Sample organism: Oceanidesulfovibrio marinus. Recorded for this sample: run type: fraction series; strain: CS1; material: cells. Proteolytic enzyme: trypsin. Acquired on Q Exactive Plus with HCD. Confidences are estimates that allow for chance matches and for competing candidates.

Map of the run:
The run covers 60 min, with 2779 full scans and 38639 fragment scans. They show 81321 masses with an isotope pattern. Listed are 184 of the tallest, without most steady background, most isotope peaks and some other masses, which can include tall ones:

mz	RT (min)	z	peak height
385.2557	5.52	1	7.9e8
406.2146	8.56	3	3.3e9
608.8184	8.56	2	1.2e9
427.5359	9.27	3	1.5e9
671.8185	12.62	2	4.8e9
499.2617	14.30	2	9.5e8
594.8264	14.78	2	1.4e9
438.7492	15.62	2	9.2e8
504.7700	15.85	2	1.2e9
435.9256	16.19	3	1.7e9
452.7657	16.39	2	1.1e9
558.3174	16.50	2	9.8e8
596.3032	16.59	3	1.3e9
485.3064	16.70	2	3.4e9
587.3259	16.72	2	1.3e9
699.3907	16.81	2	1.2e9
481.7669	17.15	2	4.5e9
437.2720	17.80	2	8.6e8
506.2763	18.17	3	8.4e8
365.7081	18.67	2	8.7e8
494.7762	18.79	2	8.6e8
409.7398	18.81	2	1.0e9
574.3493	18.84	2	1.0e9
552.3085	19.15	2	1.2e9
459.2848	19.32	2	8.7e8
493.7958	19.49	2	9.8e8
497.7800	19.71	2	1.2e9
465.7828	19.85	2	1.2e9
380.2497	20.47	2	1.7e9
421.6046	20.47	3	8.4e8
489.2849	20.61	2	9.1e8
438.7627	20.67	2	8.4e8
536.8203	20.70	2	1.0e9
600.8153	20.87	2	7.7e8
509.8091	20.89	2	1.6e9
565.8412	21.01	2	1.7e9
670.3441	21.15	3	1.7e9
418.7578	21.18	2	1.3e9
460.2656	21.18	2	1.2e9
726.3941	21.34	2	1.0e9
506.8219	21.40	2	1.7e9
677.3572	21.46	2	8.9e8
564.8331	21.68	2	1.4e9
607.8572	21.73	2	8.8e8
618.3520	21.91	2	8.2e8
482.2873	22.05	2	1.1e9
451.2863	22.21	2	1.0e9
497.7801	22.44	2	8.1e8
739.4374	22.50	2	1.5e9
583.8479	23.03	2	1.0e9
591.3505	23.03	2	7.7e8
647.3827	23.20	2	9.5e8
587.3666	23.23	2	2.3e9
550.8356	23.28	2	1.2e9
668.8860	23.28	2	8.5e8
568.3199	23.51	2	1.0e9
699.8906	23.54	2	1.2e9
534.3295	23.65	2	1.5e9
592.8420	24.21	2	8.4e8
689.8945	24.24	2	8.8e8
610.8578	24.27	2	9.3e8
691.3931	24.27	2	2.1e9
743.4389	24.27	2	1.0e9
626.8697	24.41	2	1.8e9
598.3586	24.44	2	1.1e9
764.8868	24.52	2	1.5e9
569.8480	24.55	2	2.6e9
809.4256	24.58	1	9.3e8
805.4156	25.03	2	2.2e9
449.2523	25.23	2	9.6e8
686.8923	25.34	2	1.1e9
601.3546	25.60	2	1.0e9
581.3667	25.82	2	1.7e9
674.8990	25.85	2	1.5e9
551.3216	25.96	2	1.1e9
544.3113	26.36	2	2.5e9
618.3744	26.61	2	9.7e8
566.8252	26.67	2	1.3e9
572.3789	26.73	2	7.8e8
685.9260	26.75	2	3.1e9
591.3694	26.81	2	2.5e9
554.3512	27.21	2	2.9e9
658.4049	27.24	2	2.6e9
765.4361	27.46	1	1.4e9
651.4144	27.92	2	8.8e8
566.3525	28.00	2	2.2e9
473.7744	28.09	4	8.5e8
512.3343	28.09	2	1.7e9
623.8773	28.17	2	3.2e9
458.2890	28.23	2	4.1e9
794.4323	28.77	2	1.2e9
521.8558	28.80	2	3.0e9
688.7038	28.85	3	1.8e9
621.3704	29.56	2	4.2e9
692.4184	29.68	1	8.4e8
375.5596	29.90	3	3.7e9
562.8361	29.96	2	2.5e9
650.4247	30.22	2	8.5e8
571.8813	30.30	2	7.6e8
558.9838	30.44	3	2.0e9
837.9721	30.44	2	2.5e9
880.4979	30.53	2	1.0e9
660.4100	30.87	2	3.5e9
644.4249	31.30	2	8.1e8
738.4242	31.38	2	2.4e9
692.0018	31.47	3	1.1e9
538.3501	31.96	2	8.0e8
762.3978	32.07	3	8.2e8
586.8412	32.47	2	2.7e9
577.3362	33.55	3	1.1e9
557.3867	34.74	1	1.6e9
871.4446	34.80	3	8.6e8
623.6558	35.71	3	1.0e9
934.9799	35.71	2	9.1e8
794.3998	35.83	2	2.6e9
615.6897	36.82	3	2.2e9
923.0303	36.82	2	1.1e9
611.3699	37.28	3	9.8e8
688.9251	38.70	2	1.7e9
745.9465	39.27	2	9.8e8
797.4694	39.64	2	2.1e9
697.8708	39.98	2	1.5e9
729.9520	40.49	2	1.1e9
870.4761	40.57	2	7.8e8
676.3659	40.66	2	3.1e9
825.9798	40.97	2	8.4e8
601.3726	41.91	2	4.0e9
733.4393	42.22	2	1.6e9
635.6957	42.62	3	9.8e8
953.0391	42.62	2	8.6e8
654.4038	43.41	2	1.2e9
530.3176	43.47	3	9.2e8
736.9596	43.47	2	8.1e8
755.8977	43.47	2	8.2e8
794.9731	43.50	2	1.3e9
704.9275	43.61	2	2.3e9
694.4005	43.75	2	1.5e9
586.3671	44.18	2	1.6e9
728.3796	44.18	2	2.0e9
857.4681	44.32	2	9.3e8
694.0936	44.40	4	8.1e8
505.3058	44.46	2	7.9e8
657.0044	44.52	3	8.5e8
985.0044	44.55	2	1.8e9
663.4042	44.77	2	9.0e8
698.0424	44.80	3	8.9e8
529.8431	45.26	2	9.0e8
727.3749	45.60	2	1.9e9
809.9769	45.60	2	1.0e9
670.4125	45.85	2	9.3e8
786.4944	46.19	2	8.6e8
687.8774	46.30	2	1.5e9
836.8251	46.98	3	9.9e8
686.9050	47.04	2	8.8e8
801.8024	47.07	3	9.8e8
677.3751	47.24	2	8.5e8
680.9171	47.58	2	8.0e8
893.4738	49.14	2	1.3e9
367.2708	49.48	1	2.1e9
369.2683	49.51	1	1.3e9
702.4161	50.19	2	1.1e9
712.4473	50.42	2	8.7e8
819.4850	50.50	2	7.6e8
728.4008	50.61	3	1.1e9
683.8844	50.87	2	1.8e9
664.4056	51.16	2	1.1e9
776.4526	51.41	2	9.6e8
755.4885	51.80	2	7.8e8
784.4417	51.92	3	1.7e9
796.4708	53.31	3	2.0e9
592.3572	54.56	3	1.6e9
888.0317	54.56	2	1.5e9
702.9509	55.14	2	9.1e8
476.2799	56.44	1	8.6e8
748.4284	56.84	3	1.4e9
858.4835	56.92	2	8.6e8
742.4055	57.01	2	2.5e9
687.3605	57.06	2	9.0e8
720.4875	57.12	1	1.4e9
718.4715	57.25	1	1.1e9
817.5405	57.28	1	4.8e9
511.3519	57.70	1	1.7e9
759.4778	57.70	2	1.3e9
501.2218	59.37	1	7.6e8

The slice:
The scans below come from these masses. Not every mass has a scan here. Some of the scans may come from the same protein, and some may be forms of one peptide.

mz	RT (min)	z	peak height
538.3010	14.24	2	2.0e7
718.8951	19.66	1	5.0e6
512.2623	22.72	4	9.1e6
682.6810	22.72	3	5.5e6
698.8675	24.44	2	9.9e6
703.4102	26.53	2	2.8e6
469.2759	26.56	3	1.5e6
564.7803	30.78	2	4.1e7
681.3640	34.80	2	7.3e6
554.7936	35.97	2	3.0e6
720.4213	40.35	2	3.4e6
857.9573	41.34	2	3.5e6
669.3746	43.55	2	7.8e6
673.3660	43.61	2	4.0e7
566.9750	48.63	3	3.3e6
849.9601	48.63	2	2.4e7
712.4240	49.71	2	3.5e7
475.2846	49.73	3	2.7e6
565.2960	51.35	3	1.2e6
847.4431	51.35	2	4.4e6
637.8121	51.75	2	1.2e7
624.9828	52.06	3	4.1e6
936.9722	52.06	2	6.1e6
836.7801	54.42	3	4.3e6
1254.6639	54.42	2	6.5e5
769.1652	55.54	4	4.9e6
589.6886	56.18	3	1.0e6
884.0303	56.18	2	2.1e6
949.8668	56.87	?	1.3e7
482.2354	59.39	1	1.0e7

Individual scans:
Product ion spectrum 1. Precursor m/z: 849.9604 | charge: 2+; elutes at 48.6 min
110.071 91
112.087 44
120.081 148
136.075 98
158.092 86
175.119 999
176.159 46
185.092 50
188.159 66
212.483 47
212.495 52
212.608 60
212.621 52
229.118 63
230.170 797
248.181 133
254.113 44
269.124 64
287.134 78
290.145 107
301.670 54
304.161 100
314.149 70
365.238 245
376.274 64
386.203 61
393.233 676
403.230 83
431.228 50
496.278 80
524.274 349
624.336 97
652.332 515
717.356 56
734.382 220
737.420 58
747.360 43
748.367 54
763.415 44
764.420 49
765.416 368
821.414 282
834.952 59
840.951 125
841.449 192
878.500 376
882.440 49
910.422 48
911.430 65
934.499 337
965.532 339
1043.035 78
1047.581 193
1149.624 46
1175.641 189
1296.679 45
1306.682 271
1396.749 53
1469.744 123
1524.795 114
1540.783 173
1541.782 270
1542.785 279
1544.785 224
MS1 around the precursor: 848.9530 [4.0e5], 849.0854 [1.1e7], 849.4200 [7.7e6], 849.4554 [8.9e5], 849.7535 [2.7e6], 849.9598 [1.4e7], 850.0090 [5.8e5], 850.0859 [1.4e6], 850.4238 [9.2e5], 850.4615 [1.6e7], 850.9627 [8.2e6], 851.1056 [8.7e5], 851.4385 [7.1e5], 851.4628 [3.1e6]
Candidate: (tmt)-YMQILSPSFVER [near certain, 99%]
Matched peaks:
112.087 → R-NH3 immonium
120.081 → F immonium
136.075 → Y immonium
158.092 → y1-NH3
175.119 → y1
185.092 → internal SP
229.118 → internal VE
230.170 → whole tag
287.134 → y2-NH3
304.161 → y2
365.238 → a1
386.203 → y3-NH3
393.233 → b1
403.230 → y3
431.228 → internal PSFV
496.278 → a2
524.274 → b2
624.336 → a3
652.332 → b3
717.356 → y6-NH3
734.382 → y6
737.420 → a4
765.416 → b4
821.414 → y7
840.951 → parent-H2O++
841.449 → parent-NH3++
878.500 → b5
934.499 → y8
965.532 → b6
1047.581 → y9
1149.624 → b8
1175.641 → y10
1296.679 → b9
1306.682 → y11
1524.795 → b11

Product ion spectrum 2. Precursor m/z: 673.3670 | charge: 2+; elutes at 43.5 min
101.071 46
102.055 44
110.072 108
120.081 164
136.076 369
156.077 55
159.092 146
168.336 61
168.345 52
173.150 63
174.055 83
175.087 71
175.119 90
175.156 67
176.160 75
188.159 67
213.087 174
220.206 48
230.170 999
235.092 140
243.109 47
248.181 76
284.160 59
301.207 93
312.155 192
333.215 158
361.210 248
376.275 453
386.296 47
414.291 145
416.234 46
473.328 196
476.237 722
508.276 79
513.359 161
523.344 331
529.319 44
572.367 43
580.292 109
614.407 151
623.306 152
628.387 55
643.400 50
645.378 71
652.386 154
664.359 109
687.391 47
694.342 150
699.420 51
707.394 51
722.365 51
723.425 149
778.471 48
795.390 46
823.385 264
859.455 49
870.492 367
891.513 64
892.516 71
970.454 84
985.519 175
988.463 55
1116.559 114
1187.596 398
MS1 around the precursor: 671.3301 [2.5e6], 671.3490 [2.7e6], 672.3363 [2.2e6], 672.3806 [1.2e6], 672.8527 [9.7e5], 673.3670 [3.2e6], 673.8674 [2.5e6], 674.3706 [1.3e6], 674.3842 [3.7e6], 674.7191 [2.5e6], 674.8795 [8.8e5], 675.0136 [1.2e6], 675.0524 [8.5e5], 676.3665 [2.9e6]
Candidate: (tmt)-MDFAEFK(tmt) [near certain, 99%]
Matched peaks:
102.055 → E immonium
120.081 → F immonium
230.170 → whole tag
333.215 → a1
361.210 → b1
376.275 → y1
476.237 → b2
523.344 → y2
623.306 → b3
652.386 → y3
664.359 → parent-H2O++
694.342 → b4
723.425 → y4
795.390 → a5
823.385 → b5
870.492 → y5
970.454 → b6
985.519 → y6

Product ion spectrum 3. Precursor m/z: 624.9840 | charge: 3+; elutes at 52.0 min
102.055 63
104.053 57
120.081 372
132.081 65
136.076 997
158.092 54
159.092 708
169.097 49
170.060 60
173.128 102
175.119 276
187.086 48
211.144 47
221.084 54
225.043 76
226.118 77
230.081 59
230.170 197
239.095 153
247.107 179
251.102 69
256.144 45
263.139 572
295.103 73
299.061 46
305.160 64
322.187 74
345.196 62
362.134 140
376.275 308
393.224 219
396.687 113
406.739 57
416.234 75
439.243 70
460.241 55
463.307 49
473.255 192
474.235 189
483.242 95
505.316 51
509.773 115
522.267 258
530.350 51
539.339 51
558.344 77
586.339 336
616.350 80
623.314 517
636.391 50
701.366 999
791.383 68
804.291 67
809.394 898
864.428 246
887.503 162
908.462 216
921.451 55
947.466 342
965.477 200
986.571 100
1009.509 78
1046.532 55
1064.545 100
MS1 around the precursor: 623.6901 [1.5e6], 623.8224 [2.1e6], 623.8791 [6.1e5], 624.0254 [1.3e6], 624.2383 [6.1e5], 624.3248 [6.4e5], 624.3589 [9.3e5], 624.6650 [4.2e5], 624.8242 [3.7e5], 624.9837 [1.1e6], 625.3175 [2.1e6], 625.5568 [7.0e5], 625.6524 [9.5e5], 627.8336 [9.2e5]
Candidate: (tmt)-DAGLDYTVWTEAFR [near certain, 99%]
Matched peaks:
102.055 → E immonium
120.081 → F immonium
136.076 → Y immonium
158.092 → y1-NH3
159.092 → W immonium
175.119 → y1
230.170 → whole tag
305.160 → y2-NH3
322.187 → y2
345.196 → b1
393.224 → y3
396.687 → y6-NH3++
416.234 → b2
473.255 → b3
522.267 → y4
558.344 → a4
586.339 → b4
623.314 → y5
701.366 → b5
791.383 → y6-H2O
809.394 → y6
864.428 → b6
908.462 → y7
947.466 → b7-H2O
965.477 → b7
1009.509 → y8
1046.532 → b8-H2O
1064.545 → b8

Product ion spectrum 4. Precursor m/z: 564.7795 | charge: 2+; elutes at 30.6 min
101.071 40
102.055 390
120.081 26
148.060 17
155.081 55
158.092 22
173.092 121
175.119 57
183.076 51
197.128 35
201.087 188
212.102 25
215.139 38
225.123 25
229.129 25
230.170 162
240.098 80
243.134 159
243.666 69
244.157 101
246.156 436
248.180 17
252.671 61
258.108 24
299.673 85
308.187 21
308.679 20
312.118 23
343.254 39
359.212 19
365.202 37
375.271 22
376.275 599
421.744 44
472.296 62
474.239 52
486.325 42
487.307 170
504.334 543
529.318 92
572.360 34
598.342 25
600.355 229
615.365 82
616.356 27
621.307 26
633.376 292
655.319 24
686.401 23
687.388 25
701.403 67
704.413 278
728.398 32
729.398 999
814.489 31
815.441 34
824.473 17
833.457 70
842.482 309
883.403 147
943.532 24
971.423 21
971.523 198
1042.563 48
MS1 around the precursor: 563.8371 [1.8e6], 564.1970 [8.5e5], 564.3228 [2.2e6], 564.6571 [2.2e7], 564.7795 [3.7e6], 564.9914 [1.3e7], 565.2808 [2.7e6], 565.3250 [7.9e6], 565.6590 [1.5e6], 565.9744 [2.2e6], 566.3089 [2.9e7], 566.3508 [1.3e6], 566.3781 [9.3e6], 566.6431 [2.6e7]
Candidate: (tmt)-EDFFDAR [very likely, 90%]
Matched peaks:
102.055 → E immonium
120.081 → F immonium
158.092 → y1-NH3
175.119 → y1
229.129 → y2-NH3
230.170 → whole tag
246.156 → y2
359.212 → b1
474.239 → b2
621.307 → b3
655.319 → y5
883.403 → b5

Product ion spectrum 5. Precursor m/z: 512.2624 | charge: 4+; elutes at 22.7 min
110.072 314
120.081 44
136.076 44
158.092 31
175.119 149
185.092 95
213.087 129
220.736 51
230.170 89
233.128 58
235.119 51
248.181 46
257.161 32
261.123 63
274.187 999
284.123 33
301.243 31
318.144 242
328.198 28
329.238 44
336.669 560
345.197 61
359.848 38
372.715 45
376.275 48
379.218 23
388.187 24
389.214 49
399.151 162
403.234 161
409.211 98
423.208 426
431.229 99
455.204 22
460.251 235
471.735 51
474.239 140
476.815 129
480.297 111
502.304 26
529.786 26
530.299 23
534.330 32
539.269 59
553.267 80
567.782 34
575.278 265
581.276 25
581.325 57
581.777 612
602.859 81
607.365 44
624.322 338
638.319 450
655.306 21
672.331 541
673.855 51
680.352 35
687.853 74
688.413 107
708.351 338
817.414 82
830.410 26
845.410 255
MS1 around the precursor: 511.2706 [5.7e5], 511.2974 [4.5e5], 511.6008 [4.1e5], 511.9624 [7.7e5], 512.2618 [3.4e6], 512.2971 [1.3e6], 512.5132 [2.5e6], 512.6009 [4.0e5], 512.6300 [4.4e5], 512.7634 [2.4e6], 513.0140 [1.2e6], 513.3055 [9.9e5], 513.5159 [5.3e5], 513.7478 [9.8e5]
Candidate: (tmt)-DEPHHPYGLVPDADVR [near certain, 99%]
Matched peaks:
110.072 → H immonium
136.076 → Y immonium
158.092 → y1-NH3
175.119 → y1
185.092 → internal PD-CO
213.087 → internal PD
230.170 → whole tag
233.128 → internal PY-CO
235.119 → internal PH
257.161 → y2-NH3
261.123 → internal PY
274.187 → y2
284.123 → internal PDA
318.144 → internal PYG
336.669 → y6++
345.197 → b1
388.187 → b8+++
389.214 → y3
399.151 → internal PDAD
423.208 → b5++
431.229 → internal PYGL
455.204 → internal HPYG
460.251 → y4
471.735 → b6++
474.239 → b2
530.299 → internal PYGLV
553.267 → b7++
575.278 → y5
581.777 → b8++
638.319 → b9++
655.306 → y6-NH3
672.331 → y6
680.352 → a4
687.853 → b10++
708.351 → b4
817.414 → a5
845.410 → b5

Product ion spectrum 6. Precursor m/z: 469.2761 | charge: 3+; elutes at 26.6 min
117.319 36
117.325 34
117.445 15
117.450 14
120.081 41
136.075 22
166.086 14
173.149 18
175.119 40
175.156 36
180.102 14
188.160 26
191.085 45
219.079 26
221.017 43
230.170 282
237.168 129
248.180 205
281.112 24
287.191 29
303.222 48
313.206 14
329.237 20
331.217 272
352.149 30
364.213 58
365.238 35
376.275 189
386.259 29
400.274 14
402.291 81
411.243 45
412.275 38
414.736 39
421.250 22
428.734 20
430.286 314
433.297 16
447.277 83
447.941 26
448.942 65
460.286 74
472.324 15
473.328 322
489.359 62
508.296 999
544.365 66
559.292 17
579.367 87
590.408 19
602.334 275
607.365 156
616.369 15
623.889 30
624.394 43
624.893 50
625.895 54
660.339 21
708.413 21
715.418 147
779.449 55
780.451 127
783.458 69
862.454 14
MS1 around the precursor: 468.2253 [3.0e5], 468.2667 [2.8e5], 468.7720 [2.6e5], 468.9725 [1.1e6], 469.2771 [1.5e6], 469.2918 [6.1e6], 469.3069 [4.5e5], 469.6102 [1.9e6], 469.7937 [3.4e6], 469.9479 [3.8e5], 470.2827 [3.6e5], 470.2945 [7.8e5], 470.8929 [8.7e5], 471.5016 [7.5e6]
Candidate: (tmt)-VASDIM(ox)APK(tmt) [near certain, 99%]
Matched peaks:
230.170 → whole tag
237.168 → y2++
329.237 → b1
376.275 → y1
400.274 → b2
447.941 → parent-CH4SO+++
473.328 → y2
544.365 → y3
602.334 → b4
715.418 → b5
862.454 → b6

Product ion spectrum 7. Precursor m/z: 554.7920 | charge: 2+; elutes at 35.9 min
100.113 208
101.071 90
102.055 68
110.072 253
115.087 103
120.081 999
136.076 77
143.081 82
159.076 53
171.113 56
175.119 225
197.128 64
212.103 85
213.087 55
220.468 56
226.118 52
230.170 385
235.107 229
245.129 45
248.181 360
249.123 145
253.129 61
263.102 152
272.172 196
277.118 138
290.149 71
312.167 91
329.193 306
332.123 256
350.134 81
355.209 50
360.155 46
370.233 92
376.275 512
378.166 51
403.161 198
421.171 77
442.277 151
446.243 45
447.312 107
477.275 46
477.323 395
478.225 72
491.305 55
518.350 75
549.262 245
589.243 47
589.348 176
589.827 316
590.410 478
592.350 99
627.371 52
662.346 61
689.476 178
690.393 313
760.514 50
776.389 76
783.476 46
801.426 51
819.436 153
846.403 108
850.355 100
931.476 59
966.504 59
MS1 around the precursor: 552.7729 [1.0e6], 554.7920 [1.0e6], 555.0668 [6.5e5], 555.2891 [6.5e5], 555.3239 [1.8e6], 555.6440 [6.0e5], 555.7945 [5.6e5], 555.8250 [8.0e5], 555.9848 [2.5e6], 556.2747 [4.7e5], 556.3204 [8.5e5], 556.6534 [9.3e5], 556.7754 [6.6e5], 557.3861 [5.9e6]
Candidate: AAFETFLPGR [near certain, 99%]
Matched peaks:
102.055 → E immonium
115.087 → a2
120.081 → F immonium
143.081 → b2
175.119 → y1
290.149 → b3
312.167 → y3-NH3
329.193 → y3
360.155 → internal FET-H2O
378.166 → internal FET
442.277 → y4
589.348 → y5
690.393 → y6
801.426 → y7-H2O
819.436 → y7
966.504 → y8

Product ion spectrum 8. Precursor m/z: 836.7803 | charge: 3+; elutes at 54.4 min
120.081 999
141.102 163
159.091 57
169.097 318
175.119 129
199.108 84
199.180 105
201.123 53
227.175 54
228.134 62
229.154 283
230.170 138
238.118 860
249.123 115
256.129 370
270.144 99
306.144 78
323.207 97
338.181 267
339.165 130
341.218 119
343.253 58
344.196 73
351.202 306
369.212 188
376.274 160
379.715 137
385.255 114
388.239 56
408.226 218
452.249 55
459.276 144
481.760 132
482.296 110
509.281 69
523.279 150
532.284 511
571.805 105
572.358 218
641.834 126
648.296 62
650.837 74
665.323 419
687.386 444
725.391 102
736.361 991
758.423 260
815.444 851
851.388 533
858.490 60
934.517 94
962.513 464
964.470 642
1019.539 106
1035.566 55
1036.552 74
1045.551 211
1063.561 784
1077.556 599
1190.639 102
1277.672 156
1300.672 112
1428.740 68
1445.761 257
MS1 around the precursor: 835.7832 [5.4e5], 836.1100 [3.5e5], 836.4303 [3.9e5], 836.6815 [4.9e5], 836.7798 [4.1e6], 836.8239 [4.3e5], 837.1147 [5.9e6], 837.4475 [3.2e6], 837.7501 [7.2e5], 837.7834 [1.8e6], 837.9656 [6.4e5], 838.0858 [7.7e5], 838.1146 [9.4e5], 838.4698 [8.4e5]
Candidate: (tmt)-SAAIDAGFTPASIIIDAPTEYR [near certain, 99%]
Matched peaks:
120.081 → F immonium
141.102 → internal PA-CO
169.097 → internal PA
175.119 → y1
199.108 → internal TP
199.180 → internal II-CO
201.123 → internal SI
227.175 → internal II
230.170 → whole tag
238.118 → internal PAS-H2O
249.123 → internal FT
256.129 → internal PAS
270.144 → internal TPA
306.144 → internal GFT
338.181 → y2
369.212 → internal PASI
388.239 → b2
459.276 → b3
482.296 → internal PASII
572.358 → b4
648.296 → y5-NH3
665.323 → y5
687.386 → b5
736.361 → y6
758.423 → b6
815.444 → b7
851.388 → y7
934.517 → a8
962.513 → b8
964.470 → y8
1035.566 → a9
1045.551 → b9-H2O
1063.561 → b9
1077.556 → y9
1190.639 → y10
1277.672 → y11
1300.672 → b12-H2O
1428.740 → y13-NH3
1445.761 → y13

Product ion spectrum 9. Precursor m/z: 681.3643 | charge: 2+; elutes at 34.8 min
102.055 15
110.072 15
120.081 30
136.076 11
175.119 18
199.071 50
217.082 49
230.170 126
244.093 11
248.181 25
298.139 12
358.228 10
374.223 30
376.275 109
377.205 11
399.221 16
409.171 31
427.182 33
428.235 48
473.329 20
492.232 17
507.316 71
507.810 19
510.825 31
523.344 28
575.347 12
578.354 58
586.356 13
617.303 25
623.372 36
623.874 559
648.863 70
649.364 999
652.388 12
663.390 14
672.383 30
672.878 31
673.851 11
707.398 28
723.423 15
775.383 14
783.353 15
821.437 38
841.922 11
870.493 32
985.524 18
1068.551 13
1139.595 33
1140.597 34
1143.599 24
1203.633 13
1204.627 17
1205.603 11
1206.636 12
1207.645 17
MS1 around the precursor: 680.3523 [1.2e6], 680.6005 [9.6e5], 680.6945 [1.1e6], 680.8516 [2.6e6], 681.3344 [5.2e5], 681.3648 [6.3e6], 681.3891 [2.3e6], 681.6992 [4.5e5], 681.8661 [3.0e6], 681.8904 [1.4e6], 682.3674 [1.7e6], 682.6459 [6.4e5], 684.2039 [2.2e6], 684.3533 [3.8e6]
Against scan 2, the neutral mass is about 15.99 Da heavier. Shared peaks include that scan's y1, y2, y3, y4, y5 and y6. Moved by the same mass: that scan's b1 to 377.205, b2 to 492.232.
Candidate: (tmt)-M(ox)DFAEFK(tmt) [very likely, 90%]
Matched peaks:
102.055 → E immonium
120.081 → F immonium
230.170 → whole tag
376.275 → y1
377.205 → b1
428.235 → b2-CH4SO
492.232 → b2
523.344 → y2
649.364 → parent-CH4SO++
652.388 → y3
723.423 → y4
775.383 → b5-CH4SO
870.493 → y5
985.524 → y6

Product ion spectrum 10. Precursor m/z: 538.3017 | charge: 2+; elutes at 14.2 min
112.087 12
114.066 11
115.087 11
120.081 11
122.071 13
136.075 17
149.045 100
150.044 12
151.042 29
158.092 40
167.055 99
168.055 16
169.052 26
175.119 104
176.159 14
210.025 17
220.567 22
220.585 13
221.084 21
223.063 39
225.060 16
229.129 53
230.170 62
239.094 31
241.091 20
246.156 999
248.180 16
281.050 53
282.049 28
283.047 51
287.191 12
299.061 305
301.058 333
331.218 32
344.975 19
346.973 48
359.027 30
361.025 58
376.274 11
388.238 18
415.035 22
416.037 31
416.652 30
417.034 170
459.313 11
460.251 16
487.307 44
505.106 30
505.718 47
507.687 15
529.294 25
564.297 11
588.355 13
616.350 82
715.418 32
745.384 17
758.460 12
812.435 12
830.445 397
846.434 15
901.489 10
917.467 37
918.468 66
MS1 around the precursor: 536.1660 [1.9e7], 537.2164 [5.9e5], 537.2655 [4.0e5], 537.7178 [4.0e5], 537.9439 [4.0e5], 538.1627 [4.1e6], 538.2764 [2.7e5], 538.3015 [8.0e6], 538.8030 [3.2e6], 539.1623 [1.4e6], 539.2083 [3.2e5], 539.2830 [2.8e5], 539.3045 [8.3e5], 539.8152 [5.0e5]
Candidate: (tmt)-TGVEVDAR [near certain, 99%]
Matched peaks:
112.087 → R-NH3 immonium
158.092 → y1-NH3
175.119 → y1
229.129 → y2-NH3
230.170 → whole tag
246.156 → y2
331.218 → b1
388.238 → b2
459.313 → a3
460.251 → y4
487.307 → b3
529.294 → parent-H2O++
588.355 → a4
616.350 → b4
715.418 → b5
745.384 → y7
812.435 → b6-H2O
830.445 → b6
901.489 → b7

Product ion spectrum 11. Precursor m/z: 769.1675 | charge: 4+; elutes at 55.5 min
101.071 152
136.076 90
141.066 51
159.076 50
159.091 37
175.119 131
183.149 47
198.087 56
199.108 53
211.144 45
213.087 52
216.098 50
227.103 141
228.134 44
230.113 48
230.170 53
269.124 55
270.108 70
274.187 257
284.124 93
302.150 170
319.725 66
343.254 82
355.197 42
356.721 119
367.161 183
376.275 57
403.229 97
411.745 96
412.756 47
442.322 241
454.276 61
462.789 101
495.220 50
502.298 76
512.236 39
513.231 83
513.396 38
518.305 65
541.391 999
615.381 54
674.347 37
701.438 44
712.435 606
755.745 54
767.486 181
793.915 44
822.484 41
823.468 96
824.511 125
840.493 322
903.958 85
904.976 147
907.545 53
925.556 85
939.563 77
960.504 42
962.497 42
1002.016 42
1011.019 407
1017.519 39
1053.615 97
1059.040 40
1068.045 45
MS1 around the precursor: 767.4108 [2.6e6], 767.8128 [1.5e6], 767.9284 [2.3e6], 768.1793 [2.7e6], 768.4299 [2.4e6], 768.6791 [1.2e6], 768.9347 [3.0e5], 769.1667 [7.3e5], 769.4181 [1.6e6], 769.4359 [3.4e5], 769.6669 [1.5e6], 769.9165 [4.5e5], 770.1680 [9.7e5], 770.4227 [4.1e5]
Candidate: no peptide assigned

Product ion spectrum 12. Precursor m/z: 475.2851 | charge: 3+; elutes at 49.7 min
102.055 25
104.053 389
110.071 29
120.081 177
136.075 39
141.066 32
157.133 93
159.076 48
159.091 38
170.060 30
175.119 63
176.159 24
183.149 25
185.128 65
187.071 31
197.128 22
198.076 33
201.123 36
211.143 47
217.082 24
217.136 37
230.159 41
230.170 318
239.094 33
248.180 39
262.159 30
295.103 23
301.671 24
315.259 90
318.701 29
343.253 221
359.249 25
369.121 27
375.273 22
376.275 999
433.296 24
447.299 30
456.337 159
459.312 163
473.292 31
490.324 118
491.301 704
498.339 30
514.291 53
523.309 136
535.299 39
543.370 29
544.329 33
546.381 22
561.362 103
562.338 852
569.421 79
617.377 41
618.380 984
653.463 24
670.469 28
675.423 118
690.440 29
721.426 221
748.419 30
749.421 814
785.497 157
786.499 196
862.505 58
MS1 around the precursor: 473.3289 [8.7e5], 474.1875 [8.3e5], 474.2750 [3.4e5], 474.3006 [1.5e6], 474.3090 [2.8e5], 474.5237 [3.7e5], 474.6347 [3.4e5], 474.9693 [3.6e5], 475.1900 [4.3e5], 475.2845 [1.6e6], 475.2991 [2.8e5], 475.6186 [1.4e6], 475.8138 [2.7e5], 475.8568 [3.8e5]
Candidate: (tmt)-IFAGMLADK(tmt) [near certain, 99%]
Matched peaks:
104.053 → M immonium
120.081 → F immonium
157.133 → internal LA-CO
159.076 → internal AD-CO
185.128 → internal LA
187.071 → internal AD
230.170 → whole tag
315.259 → a1
343.253 → b1
359.249 → y1-NH3
376.275 → y1
473.292 → y2-H2O
490.324 → b2
491.301 → y2
544.329 → y3-H2O
561.362 → b3
562.338 → y3
618.380 → b4
675.423 → y4
721.426 → a5
749.421 → b5
862.505 → b6

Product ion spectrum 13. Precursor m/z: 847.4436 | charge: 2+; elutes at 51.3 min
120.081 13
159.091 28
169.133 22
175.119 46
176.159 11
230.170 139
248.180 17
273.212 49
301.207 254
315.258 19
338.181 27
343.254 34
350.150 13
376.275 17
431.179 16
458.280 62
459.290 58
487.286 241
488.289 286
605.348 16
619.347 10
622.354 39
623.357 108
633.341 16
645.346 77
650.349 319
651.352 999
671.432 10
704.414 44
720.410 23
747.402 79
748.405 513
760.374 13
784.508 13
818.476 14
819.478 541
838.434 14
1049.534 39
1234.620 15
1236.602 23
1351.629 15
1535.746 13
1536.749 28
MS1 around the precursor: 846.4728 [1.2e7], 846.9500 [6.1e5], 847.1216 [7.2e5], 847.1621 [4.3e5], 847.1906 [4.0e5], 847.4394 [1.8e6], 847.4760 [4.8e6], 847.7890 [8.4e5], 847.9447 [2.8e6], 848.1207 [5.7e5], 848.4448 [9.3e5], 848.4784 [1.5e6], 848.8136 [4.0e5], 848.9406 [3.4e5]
Candidate: (tmt)-IDFSLEDAGGWVR [very likely, 90%]
Matched peaks:
120.081 → F immonium
159.091 → W immonium
175.119 → y1
230.170 → whole tag
315.258 → a1
343.254 → b1
458.280 → b2
605.348 → b3
645.346 → y6
760.374 → y7
838.434 → parent-H2O++
1049.534 → b7
1234.620 → b10
1236.602 → y11
1351.629 → y12

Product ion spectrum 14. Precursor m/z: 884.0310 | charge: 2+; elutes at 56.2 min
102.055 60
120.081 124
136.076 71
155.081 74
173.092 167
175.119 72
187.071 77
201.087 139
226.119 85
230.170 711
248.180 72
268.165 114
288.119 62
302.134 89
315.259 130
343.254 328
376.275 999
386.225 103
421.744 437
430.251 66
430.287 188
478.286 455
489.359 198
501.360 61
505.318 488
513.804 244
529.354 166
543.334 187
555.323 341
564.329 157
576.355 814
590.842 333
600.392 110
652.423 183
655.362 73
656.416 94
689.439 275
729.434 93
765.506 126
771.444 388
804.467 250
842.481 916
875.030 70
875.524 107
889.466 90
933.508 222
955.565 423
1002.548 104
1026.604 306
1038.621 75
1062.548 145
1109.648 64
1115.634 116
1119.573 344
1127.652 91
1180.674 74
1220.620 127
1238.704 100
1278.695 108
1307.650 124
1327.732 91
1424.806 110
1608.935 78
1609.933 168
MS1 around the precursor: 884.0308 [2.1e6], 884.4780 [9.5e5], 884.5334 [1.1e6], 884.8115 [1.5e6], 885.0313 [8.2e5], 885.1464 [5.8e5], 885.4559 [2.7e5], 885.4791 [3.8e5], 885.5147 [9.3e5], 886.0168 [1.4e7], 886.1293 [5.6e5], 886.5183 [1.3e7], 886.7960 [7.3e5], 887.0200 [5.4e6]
Candidate: (tmt)-LSVAEC(cam)ILYLK(tmt) [near certain, 99%]
Matched peaks:
102.055 → E immonium
136.076 → Y immonium
230.170 → whole tag
315.259 → a1
343.254 → b1
376.275 → y1
430.287 → b2
489.359 → y2
501.360 → a3
529.354 → b3
600.392 → b4
652.423 → y3
729.434 → b5
765.506 → y4
875.030 → parent-H2O++
889.466 → b6
1002.548 → b7
1038.621 → y6
1115.634 → b8
1238.704 → y8
1278.695 → b9
1424.806 → y10

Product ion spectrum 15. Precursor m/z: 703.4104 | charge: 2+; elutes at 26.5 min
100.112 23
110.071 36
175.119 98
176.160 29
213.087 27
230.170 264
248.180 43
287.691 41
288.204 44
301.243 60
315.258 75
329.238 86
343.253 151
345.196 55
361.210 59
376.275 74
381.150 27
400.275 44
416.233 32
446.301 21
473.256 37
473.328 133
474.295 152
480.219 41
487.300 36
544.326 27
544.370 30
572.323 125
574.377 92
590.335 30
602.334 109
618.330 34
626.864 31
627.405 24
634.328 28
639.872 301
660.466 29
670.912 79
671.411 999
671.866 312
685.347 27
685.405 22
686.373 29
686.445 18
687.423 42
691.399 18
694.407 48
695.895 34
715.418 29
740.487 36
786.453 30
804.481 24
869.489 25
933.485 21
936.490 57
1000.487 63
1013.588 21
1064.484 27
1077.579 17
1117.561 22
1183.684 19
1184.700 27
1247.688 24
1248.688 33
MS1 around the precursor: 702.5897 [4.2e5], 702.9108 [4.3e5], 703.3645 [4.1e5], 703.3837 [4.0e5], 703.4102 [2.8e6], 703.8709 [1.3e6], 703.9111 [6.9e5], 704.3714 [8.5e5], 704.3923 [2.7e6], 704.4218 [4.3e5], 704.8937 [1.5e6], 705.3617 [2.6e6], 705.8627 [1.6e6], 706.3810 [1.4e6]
Same neutral mass as scan 6, in a different charge state and at about the same time. Shared peaks include scan 6's b1, b2, b4, b5, y1, y2 and y3.
Candidate: (tmt)-VASDIM(ox)APK(tmt) [near certain, 99%]
Matched peaks:
230.170 → whole tag
301.243 → a1
329.238 → b1
376.275 → y1
400.275 → b2
473.328 → y2
544.370 → y3
602.334 → b4
627.405 → y4-CH4SO
671.411 → parent-CH4SO++
687.423 → a5
691.399 → y4
694.407 → parent-H2O++
715.418 → b5
740.487 → y5-CH4SO
804.481 → y5
869.489 → b7-CH4SO
933.485 → b7
1077.579 → y8

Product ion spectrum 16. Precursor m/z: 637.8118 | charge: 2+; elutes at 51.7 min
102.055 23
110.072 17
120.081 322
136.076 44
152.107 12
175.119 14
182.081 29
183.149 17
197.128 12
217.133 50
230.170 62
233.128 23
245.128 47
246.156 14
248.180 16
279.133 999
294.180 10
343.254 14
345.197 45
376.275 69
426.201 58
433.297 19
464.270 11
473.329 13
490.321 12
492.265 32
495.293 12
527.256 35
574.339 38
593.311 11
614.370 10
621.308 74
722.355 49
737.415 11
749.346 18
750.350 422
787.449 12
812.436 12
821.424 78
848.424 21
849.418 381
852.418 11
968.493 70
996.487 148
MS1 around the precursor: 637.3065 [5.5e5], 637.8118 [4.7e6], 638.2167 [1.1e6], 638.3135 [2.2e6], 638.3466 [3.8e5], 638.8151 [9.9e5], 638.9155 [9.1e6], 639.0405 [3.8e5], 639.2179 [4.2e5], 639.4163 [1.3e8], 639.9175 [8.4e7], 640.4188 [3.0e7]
Candidate: (tmt)-DFEEVFPY [near certain, 99%]
Matched peaks:
102.055 → E immonium
120.081 → F immonium
136.076 → Y immonium
182.081 → y1
217.133 → internal FP-CO
230.170 → whole tag
245.128 → internal FP
279.133 → y2
345.197 → b1
426.201 → y3
464.270 → a2
492.265 → b2
593.311 → a3
621.308 → b3
722.355 → a4
750.350 → b4
821.424 → a5
849.418 → b5
968.493 → a6
996.487 → b6

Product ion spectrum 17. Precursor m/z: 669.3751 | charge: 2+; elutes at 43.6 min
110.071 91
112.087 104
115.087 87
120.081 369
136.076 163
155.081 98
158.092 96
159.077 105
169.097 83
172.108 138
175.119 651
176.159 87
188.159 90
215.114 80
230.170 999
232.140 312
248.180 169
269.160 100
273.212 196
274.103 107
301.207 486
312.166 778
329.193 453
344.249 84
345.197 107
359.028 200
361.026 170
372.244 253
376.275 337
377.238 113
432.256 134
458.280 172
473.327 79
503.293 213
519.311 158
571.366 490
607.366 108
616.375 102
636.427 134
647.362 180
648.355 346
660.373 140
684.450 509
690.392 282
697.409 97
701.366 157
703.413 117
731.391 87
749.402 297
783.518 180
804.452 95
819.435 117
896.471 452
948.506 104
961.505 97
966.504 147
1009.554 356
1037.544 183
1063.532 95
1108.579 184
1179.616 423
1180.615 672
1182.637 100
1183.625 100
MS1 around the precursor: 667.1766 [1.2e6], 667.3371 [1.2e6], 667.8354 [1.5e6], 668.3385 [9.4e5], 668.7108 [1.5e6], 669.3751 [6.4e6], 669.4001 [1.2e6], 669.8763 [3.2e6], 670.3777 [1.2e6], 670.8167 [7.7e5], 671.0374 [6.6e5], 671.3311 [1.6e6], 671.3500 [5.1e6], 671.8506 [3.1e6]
Compared with scan 7, this peptide measures about 229.17 Da heavier. The peaks in common include that scan's y1, y3, y6, y7 and y8. Moved by the same mass: that scan's b2 to 372.244, b3 to 519.311.
Candidate: (tmt)-AAFETFLPGR [near certain, 99%]
Matched peaks:
112.087 → R-NH3 immonium
120.081 → F immonium
155.081 → internal PG
158.092 → y1-NH3
175.119 → y1
215.114 → y2-NH3
230.170 → whole tag
232.140 → y2
273.212 → a1
301.207 → b1
312.166 → y3-NH3
329.193 → y3
344.249 → a2
372.244 → b2
519.311 → b3
648.355 → b4
660.373 → parent-H2O++
690.392 → y6
731.391 → b5-H2O
749.402 → b5
819.435 → y7
896.471 → b6
966.504 → y8
1009.554 → b7
1037.544 → y9
Likely interfering peptide: (tmt)-EVLIVSADGSTSLATVGR, 3+, precursor 668.71. Ions: y4 432.256, b2 458.280, y5 503.293, b3 571.366, y6 616.375, b4 684.450, y7 703.413, b5 783.518, y8 804.452, y10 948.506, y11 1063.532

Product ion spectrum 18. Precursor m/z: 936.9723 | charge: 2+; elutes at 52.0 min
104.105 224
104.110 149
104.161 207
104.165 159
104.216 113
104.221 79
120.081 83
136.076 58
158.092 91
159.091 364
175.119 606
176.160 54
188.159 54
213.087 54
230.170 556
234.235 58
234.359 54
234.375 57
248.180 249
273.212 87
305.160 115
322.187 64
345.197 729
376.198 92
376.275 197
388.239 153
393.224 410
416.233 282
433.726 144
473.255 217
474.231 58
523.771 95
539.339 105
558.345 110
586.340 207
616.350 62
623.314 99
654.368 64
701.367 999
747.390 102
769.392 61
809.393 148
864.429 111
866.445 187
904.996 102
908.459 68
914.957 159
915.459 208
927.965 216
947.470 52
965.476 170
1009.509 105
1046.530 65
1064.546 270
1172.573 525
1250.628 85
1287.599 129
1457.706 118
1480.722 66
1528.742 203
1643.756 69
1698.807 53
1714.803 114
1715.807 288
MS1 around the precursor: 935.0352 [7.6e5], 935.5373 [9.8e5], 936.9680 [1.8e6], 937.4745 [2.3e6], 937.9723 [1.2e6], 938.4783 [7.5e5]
Same neutral mass as scan 3, in a different charge state and at about the same time. Shared peaks include scan 3's b8, y1, y2, y3, y5, y6, y7 and y8.
Candidate: (tmt)-DAGLDYTVWTEAFR [near certain, 99%]
Matched peaks:
120.081 → F immonium
136.076 → Y immonium
158.092 → y1-NH3
159.091 → W immonium
175.119 → y1
230.170 → whole tag
305.160 → y2-NH3
322.187 → y2
345.197 → b1
376.198 → y3-NH3
388.239 → a2
393.224 → y3
416.233 → b2
473.255 → b3
558.345 → a4
586.340 → b4
623.314 → y5
701.367 → b5
809.393 → y6
864.429 → b6
908.459 → y7
927.965 → parent-H2O++
947.470 → b7-H2O
965.476 → b7
1009.509 → y8
1046.530 → b8-H2O
1064.546 → b8
1172.573 → y9
1250.628 → b9
1287.599 → y10
1457.706 → y12
1480.722 → b11
1528.742 → y13
1698.807 → b13

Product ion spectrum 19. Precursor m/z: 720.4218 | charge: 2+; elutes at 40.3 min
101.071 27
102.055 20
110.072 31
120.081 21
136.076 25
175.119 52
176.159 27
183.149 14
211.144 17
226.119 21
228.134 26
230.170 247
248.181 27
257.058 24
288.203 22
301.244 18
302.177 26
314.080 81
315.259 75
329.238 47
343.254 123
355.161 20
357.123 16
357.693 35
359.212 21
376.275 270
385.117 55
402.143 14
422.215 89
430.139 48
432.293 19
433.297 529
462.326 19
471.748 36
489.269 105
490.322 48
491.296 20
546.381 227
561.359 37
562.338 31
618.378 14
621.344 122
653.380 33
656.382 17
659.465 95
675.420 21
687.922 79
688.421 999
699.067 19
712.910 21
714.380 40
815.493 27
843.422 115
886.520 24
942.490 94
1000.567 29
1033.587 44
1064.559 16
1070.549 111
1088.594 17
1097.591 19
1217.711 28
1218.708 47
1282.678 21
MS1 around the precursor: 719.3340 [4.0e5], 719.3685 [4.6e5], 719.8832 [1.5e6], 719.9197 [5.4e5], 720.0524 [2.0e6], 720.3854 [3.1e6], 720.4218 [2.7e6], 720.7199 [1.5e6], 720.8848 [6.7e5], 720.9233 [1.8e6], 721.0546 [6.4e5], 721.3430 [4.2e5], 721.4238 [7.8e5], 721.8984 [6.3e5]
Relative to scan 12, the neutral mass is about 16.00 Da heavier. Recurring here: scan 12's b1, b2, b3, b4, y1, y2, y3 and y4.
Candidate: (tmt)-IFAGM(ox)LADK(tmt) [near certain, 99%]
Matched peaks:
120.081 → F immonium
230.170 → whole tag
315.259 → a1
343.254 → b1
376.275 → y1
462.326 → a2
490.322 → b2
491.296 → y2
561.359 → b3
562.338 → y3
618.378 → b4
675.420 → y4
688.421 → parent-CH4SO++
886.520 → y7-CH4SO
1000.567 → b8-CH4SO
1033.587 → y8-CH4SO
1064.559 → b8
1097.591 → y8

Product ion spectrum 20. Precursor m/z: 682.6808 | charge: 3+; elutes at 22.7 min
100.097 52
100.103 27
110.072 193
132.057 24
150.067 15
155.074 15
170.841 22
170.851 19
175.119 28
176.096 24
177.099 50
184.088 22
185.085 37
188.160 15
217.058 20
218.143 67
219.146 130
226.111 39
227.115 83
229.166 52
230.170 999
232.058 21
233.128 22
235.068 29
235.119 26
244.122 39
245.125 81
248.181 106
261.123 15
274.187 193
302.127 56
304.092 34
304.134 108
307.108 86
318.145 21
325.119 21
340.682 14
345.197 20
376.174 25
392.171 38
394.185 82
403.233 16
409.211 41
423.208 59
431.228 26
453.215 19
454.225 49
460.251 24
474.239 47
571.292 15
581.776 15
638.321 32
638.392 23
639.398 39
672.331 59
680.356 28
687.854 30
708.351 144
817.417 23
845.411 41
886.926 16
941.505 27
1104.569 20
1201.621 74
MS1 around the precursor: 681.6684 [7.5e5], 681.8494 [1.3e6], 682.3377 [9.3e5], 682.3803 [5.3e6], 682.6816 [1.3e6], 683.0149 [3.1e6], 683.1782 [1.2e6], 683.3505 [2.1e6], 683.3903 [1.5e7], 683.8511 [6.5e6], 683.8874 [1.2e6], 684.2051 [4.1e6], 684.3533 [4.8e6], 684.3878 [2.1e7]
The same neutral mass as scan 5, at another charge and at about the same time. Shared peaks include scan 5's b5++, b8++, b9++, b10++, y1, y2, y4 and y6.
Candidate: (tmt)-DEPHHPYGLVPDADVR [near certain, 99%]
Matched peaks:
110.072 → H immonium
175.119 → y1
230.170 → whole tag
274.187 → y2
318.145 → internal PYG
345.197 → b1
423.208 → b5++
431.228 → internal PYGL
460.251 → y4
474.239 → b2
571.292 → b3
581.776 → b8++
638.321 → b9++
672.331 → y6
680.356 → a4
687.854 → b10++
708.351 → b4
817.417 → a5
845.411 → b5
886.926 → b14++
941.505 → y9
1104.569 → y10
1201.621 → y11

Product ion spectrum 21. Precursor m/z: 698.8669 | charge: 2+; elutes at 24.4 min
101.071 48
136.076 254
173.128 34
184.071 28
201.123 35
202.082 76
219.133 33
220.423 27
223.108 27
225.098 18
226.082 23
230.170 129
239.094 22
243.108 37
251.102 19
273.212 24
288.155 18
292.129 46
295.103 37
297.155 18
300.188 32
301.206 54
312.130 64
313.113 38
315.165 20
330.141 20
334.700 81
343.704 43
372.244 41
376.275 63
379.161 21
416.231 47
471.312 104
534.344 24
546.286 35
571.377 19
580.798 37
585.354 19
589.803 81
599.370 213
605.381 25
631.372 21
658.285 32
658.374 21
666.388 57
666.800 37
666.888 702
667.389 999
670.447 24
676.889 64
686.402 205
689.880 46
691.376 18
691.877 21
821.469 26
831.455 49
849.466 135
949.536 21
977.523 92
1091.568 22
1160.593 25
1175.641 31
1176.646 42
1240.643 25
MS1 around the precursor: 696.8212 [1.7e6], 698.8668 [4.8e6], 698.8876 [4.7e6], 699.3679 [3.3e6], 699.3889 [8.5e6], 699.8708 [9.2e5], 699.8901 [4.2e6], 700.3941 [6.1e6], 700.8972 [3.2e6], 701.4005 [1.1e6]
Candidate: (tmt)-AAVQSYQNSLS [near certain, 99%]
Matched peaks:
101.071 → Q immonium
136.076 → Y immonium
201.123 → y2-H2O
219.133 → y2
230.170 → whole tag
273.212 → a1
288.155 → y3-H2O
297.155 → internal VQS-H2O
301.206 → b1
312.130 → internal QNS-H2O
315.165 → internal VQS
330.141 → internal QNS
372.244 → b2
379.161 → internal QSY
471.312 → b3
571.377 → a4
599.370 → b4
686.402 → b5
821.469 → a6
831.455 → b6-H2O
849.466 → b6
977.523 → b7
1091.568 → b8
1160.593 → b9-H2O

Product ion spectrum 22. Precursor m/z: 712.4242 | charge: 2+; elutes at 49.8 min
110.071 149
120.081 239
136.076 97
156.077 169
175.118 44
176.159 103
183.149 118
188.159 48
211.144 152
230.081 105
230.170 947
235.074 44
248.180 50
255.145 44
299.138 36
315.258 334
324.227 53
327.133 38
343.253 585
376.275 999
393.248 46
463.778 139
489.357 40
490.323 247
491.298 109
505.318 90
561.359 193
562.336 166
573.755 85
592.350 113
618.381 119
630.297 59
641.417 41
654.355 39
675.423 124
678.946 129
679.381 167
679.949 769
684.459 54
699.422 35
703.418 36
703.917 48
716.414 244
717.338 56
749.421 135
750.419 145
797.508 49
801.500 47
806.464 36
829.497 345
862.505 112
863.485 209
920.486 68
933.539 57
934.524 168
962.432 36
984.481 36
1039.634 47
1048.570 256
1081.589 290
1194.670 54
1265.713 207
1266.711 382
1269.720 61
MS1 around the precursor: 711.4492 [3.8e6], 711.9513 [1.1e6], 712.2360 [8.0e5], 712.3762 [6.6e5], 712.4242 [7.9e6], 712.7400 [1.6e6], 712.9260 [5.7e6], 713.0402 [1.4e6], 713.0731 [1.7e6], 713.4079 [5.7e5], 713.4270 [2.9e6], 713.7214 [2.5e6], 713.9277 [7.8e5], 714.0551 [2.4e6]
Same neutral mass as scan 12, in a different charge state and at about the same time. The peaks in common include that scan's b3, b4, b5, b6, y1, y2, y3 and y4.
Candidate: (tmt)-IFAGMLADK(tmt) [near certain, 99%]
Matched peaks:
120.081 → F immonium
230.170 → whole tag
315.258 → a1
343.253 → b1
376.275 → y1
490.323 → b2
491.298 → y2
561.359 → b3
562.336 → y3
618.381 → b4
675.423 → y4
703.418 → parent-H2O++
703.917 → parent-H2O++ isotope
749.421 → b5
806.464 → y5
862.505 → b6
863.485 → y6
933.539 → b7
934.524 → y7
1048.570 → b8
1081.589 → y8
Likely interfering peptide: (tmt)-IASSAGIPLLSM(ox)ASSEK(tmt), 3+, precursor 712.74. Ions: y2 505.318, y3 592.350, y4 679.381, b6 716.414, y5 750.419, b7 829.497, y7 984.481, b9 1039.634

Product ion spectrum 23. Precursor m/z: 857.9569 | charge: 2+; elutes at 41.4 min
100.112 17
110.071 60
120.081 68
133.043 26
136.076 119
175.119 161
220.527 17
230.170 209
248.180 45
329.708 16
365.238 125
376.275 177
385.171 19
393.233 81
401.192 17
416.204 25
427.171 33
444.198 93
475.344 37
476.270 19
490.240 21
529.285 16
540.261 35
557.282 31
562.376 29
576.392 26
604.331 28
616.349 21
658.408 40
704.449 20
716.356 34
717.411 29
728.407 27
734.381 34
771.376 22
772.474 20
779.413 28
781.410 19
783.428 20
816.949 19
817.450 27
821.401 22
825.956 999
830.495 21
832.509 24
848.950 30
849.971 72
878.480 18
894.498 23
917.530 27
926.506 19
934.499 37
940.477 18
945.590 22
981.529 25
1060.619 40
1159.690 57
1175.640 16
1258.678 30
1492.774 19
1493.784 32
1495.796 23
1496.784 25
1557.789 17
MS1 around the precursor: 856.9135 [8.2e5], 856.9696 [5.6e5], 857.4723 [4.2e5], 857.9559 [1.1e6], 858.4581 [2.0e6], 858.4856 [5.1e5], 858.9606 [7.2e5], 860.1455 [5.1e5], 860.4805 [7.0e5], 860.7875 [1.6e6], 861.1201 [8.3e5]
Against scan 1, the neutral mass is about 15.99 Da heavier. The peaks in common include scan 1's b1, y1, y6, y8 and y10. Shifted by that mass: scan 1's b4 to 781.410, b5 to 894.498, b6 to 981.529.
Candidate: (tmt)-YM(ox)QILSPSFVER [near certain, 99%]
Matched peaks:
120.081 → F immonium
136.076 → Y immonium
175.119 → y1
230.170 → whole tag
365.238 → a1
393.233 → b1
476.270 → b2-CH4SO
604.331 → b3-CH4SO
717.411 → b4-CH4SO
734.381 → y6
781.410 → b4
825.956 → parent-CH4SO++
830.495 → b5-CH4SO
848.950 → parent-H2O++
894.498 → b5
917.530 → b6-CH4SO
934.499 → y8
981.529 → b6
1175.640 → y10
1258.678 → y11-CH4SO

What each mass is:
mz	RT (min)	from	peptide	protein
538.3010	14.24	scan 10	(tmt)-TGVEVDAR	Anaerobic glycerol-3-phosphate dehydrogenase subunit B (A0ABX6NN02)
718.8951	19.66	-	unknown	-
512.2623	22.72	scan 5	(tmt)-DEPHHPYGLVPDADVR	Anaerobic glycerol-3-phosphate dehydrogenase subunit B (A0ABX6NN02)
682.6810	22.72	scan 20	(tmt)-DEPHHPYGLVPDADVR	Anaerobic glycerol-3-phosphate dehydrogenase subunit B (A0ABX6NN02)
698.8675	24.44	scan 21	(tmt)-AAVQSYQNSLS	Anaerobic glycerol-3-phosphate dehydrogenase subunit B (A0ABX6NN02)
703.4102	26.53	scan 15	(tmt)-VASDIM(ox)APK(tmt)	FAD-dependent oxidoreductase (A0ABX6NGM8)
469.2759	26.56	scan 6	(tmt)-VASDIM(ox)APK(tmt)	FAD-dependent oxidoreductase (A0ABX6NGM8)
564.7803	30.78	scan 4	(tmt)-EDFFDAR	Anaerobic glycerol-3-phosphate dehydrogenase subunit B (A0ABX6NN02)
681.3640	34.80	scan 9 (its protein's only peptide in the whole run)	(tmt)-M(ox)DFAEFK(tmt)	Phosphate/phosphite/phosphonate ABC transporter substrate-binding protein (A0ABX6NFL9) (rests on one peptide)
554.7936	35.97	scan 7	AAFETFLPGR	Anaerobic glycerol-3-phosphate dehydrogenase subunit B (A0ABX6NN02)
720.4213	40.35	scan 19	(tmt)-IFAGM(ox)LADK(tmt)	asparagine synthase (glutamine-hydrolyzing) (A0A6P1ZE60)
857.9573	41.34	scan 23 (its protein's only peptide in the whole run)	(tmt)-YM(ox)QILSPSFVER	purU (rests on one peptide)
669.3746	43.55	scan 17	(tmt)-AAFETFLPGR	Anaerobic glycerol-3-phosphate dehydrogenase subunit B (A0ABX6NN02)
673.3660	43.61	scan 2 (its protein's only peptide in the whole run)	(tmt)-MDFAEFK(tmt)	Phosphate/phosphite/phosphonate ABC transporter substrate-binding protein (A0ABX6NFL9) (rests on one peptide)
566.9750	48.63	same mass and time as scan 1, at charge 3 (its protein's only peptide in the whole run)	(tmt)-YMQILSPSFVER	purU (rests on one peptide)
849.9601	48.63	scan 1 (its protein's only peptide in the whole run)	(tmt)-YMQILSPSFVER	purU (rests on one peptide)
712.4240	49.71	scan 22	(tmt)-IFAGMLADK(tmt)	asparagine synthase (glutamine-hydrolyzing) (A0A6P1ZE60)
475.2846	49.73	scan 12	(tmt)-IFAGMLADK(tmt)	asparagine synthase (glutamine-hydrolyzing) (A0A6P1ZE60)
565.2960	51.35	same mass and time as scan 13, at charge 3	(tmt)-IDFSLEDAGGWVR	asparagine synthase (glutamine-hydrolyzing) (A0A6P1ZE60)
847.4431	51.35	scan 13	(tmt)-IDFSLEDAGGWVR	asparagine synthase (glutamine-hydrolyzing) (A0A6P1ZE60)
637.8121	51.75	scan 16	(tmt)-DFEEVFPY	asparagine synthase (glutamine-hydrolyzing) (A0A6P1ZE60)
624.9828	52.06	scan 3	(tmt)-DAGLDYTVWTEAFR	FAD-dependent oxidoreductase (A0ABX6NGM8)
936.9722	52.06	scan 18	(tmt)-DAGLDYTVWTEAFR	FAD-dependent oxidoreductase (A0ABX6NGM8)
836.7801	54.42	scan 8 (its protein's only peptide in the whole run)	(tmt)-SAAIDAGFTPASIIIDAPTEYR	Penicillin-binding protein 1A (A0A6P1ZC20) (rests on one peptide)
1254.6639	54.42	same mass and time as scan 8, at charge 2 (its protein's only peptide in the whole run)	(tmt)-SAAIDAGFTPASIIIDAPTEYR	Penicillin-binding protein 1A (A0A6P1ZC20) (rests on one peptide)
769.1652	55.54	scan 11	unknown	-
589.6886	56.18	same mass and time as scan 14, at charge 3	(tmt)-LSVAEC(cam)ILYLK(tmt)	asparagine synthase (glutamine-hydrolyzing) (A0A6P1ZE60)
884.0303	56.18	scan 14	(tmt)-LSVAEC(cam)ILYLK(tmt)	asparagine synthase (glutamine-hydrolyzing) (A0A6P1ZE60)
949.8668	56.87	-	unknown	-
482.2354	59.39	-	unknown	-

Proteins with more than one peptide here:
- Scans 3, 6, 15 and 18: 2 peptides of FAD-dependent oxidoreductase (E8L03_11030, A0ABX6NGM8). These scans cover residues 366-379 and 451-459 of its 489 residues.
- Scans 4, 5, 7, 10, 17, 20 and 21: 5 peptides of Anaerobic glycerol-3-phosphate dehydrogenase subunit B (E8L03_18760, A0ABX6NN02). These scans cover residues 75-90, 281-290, 372-378, 385-392 and 435-445 of its 445 residues.
- Scans 12, 13, 14, 16, 19 and 22: 4 peptides of asparagine synthase (glutamine-hydrolyzing) (DQK91_14100, A0A6P1ZE60). These scans cover residues 175-185, 227-239, 268-276 and 424-431 of its 595 residues.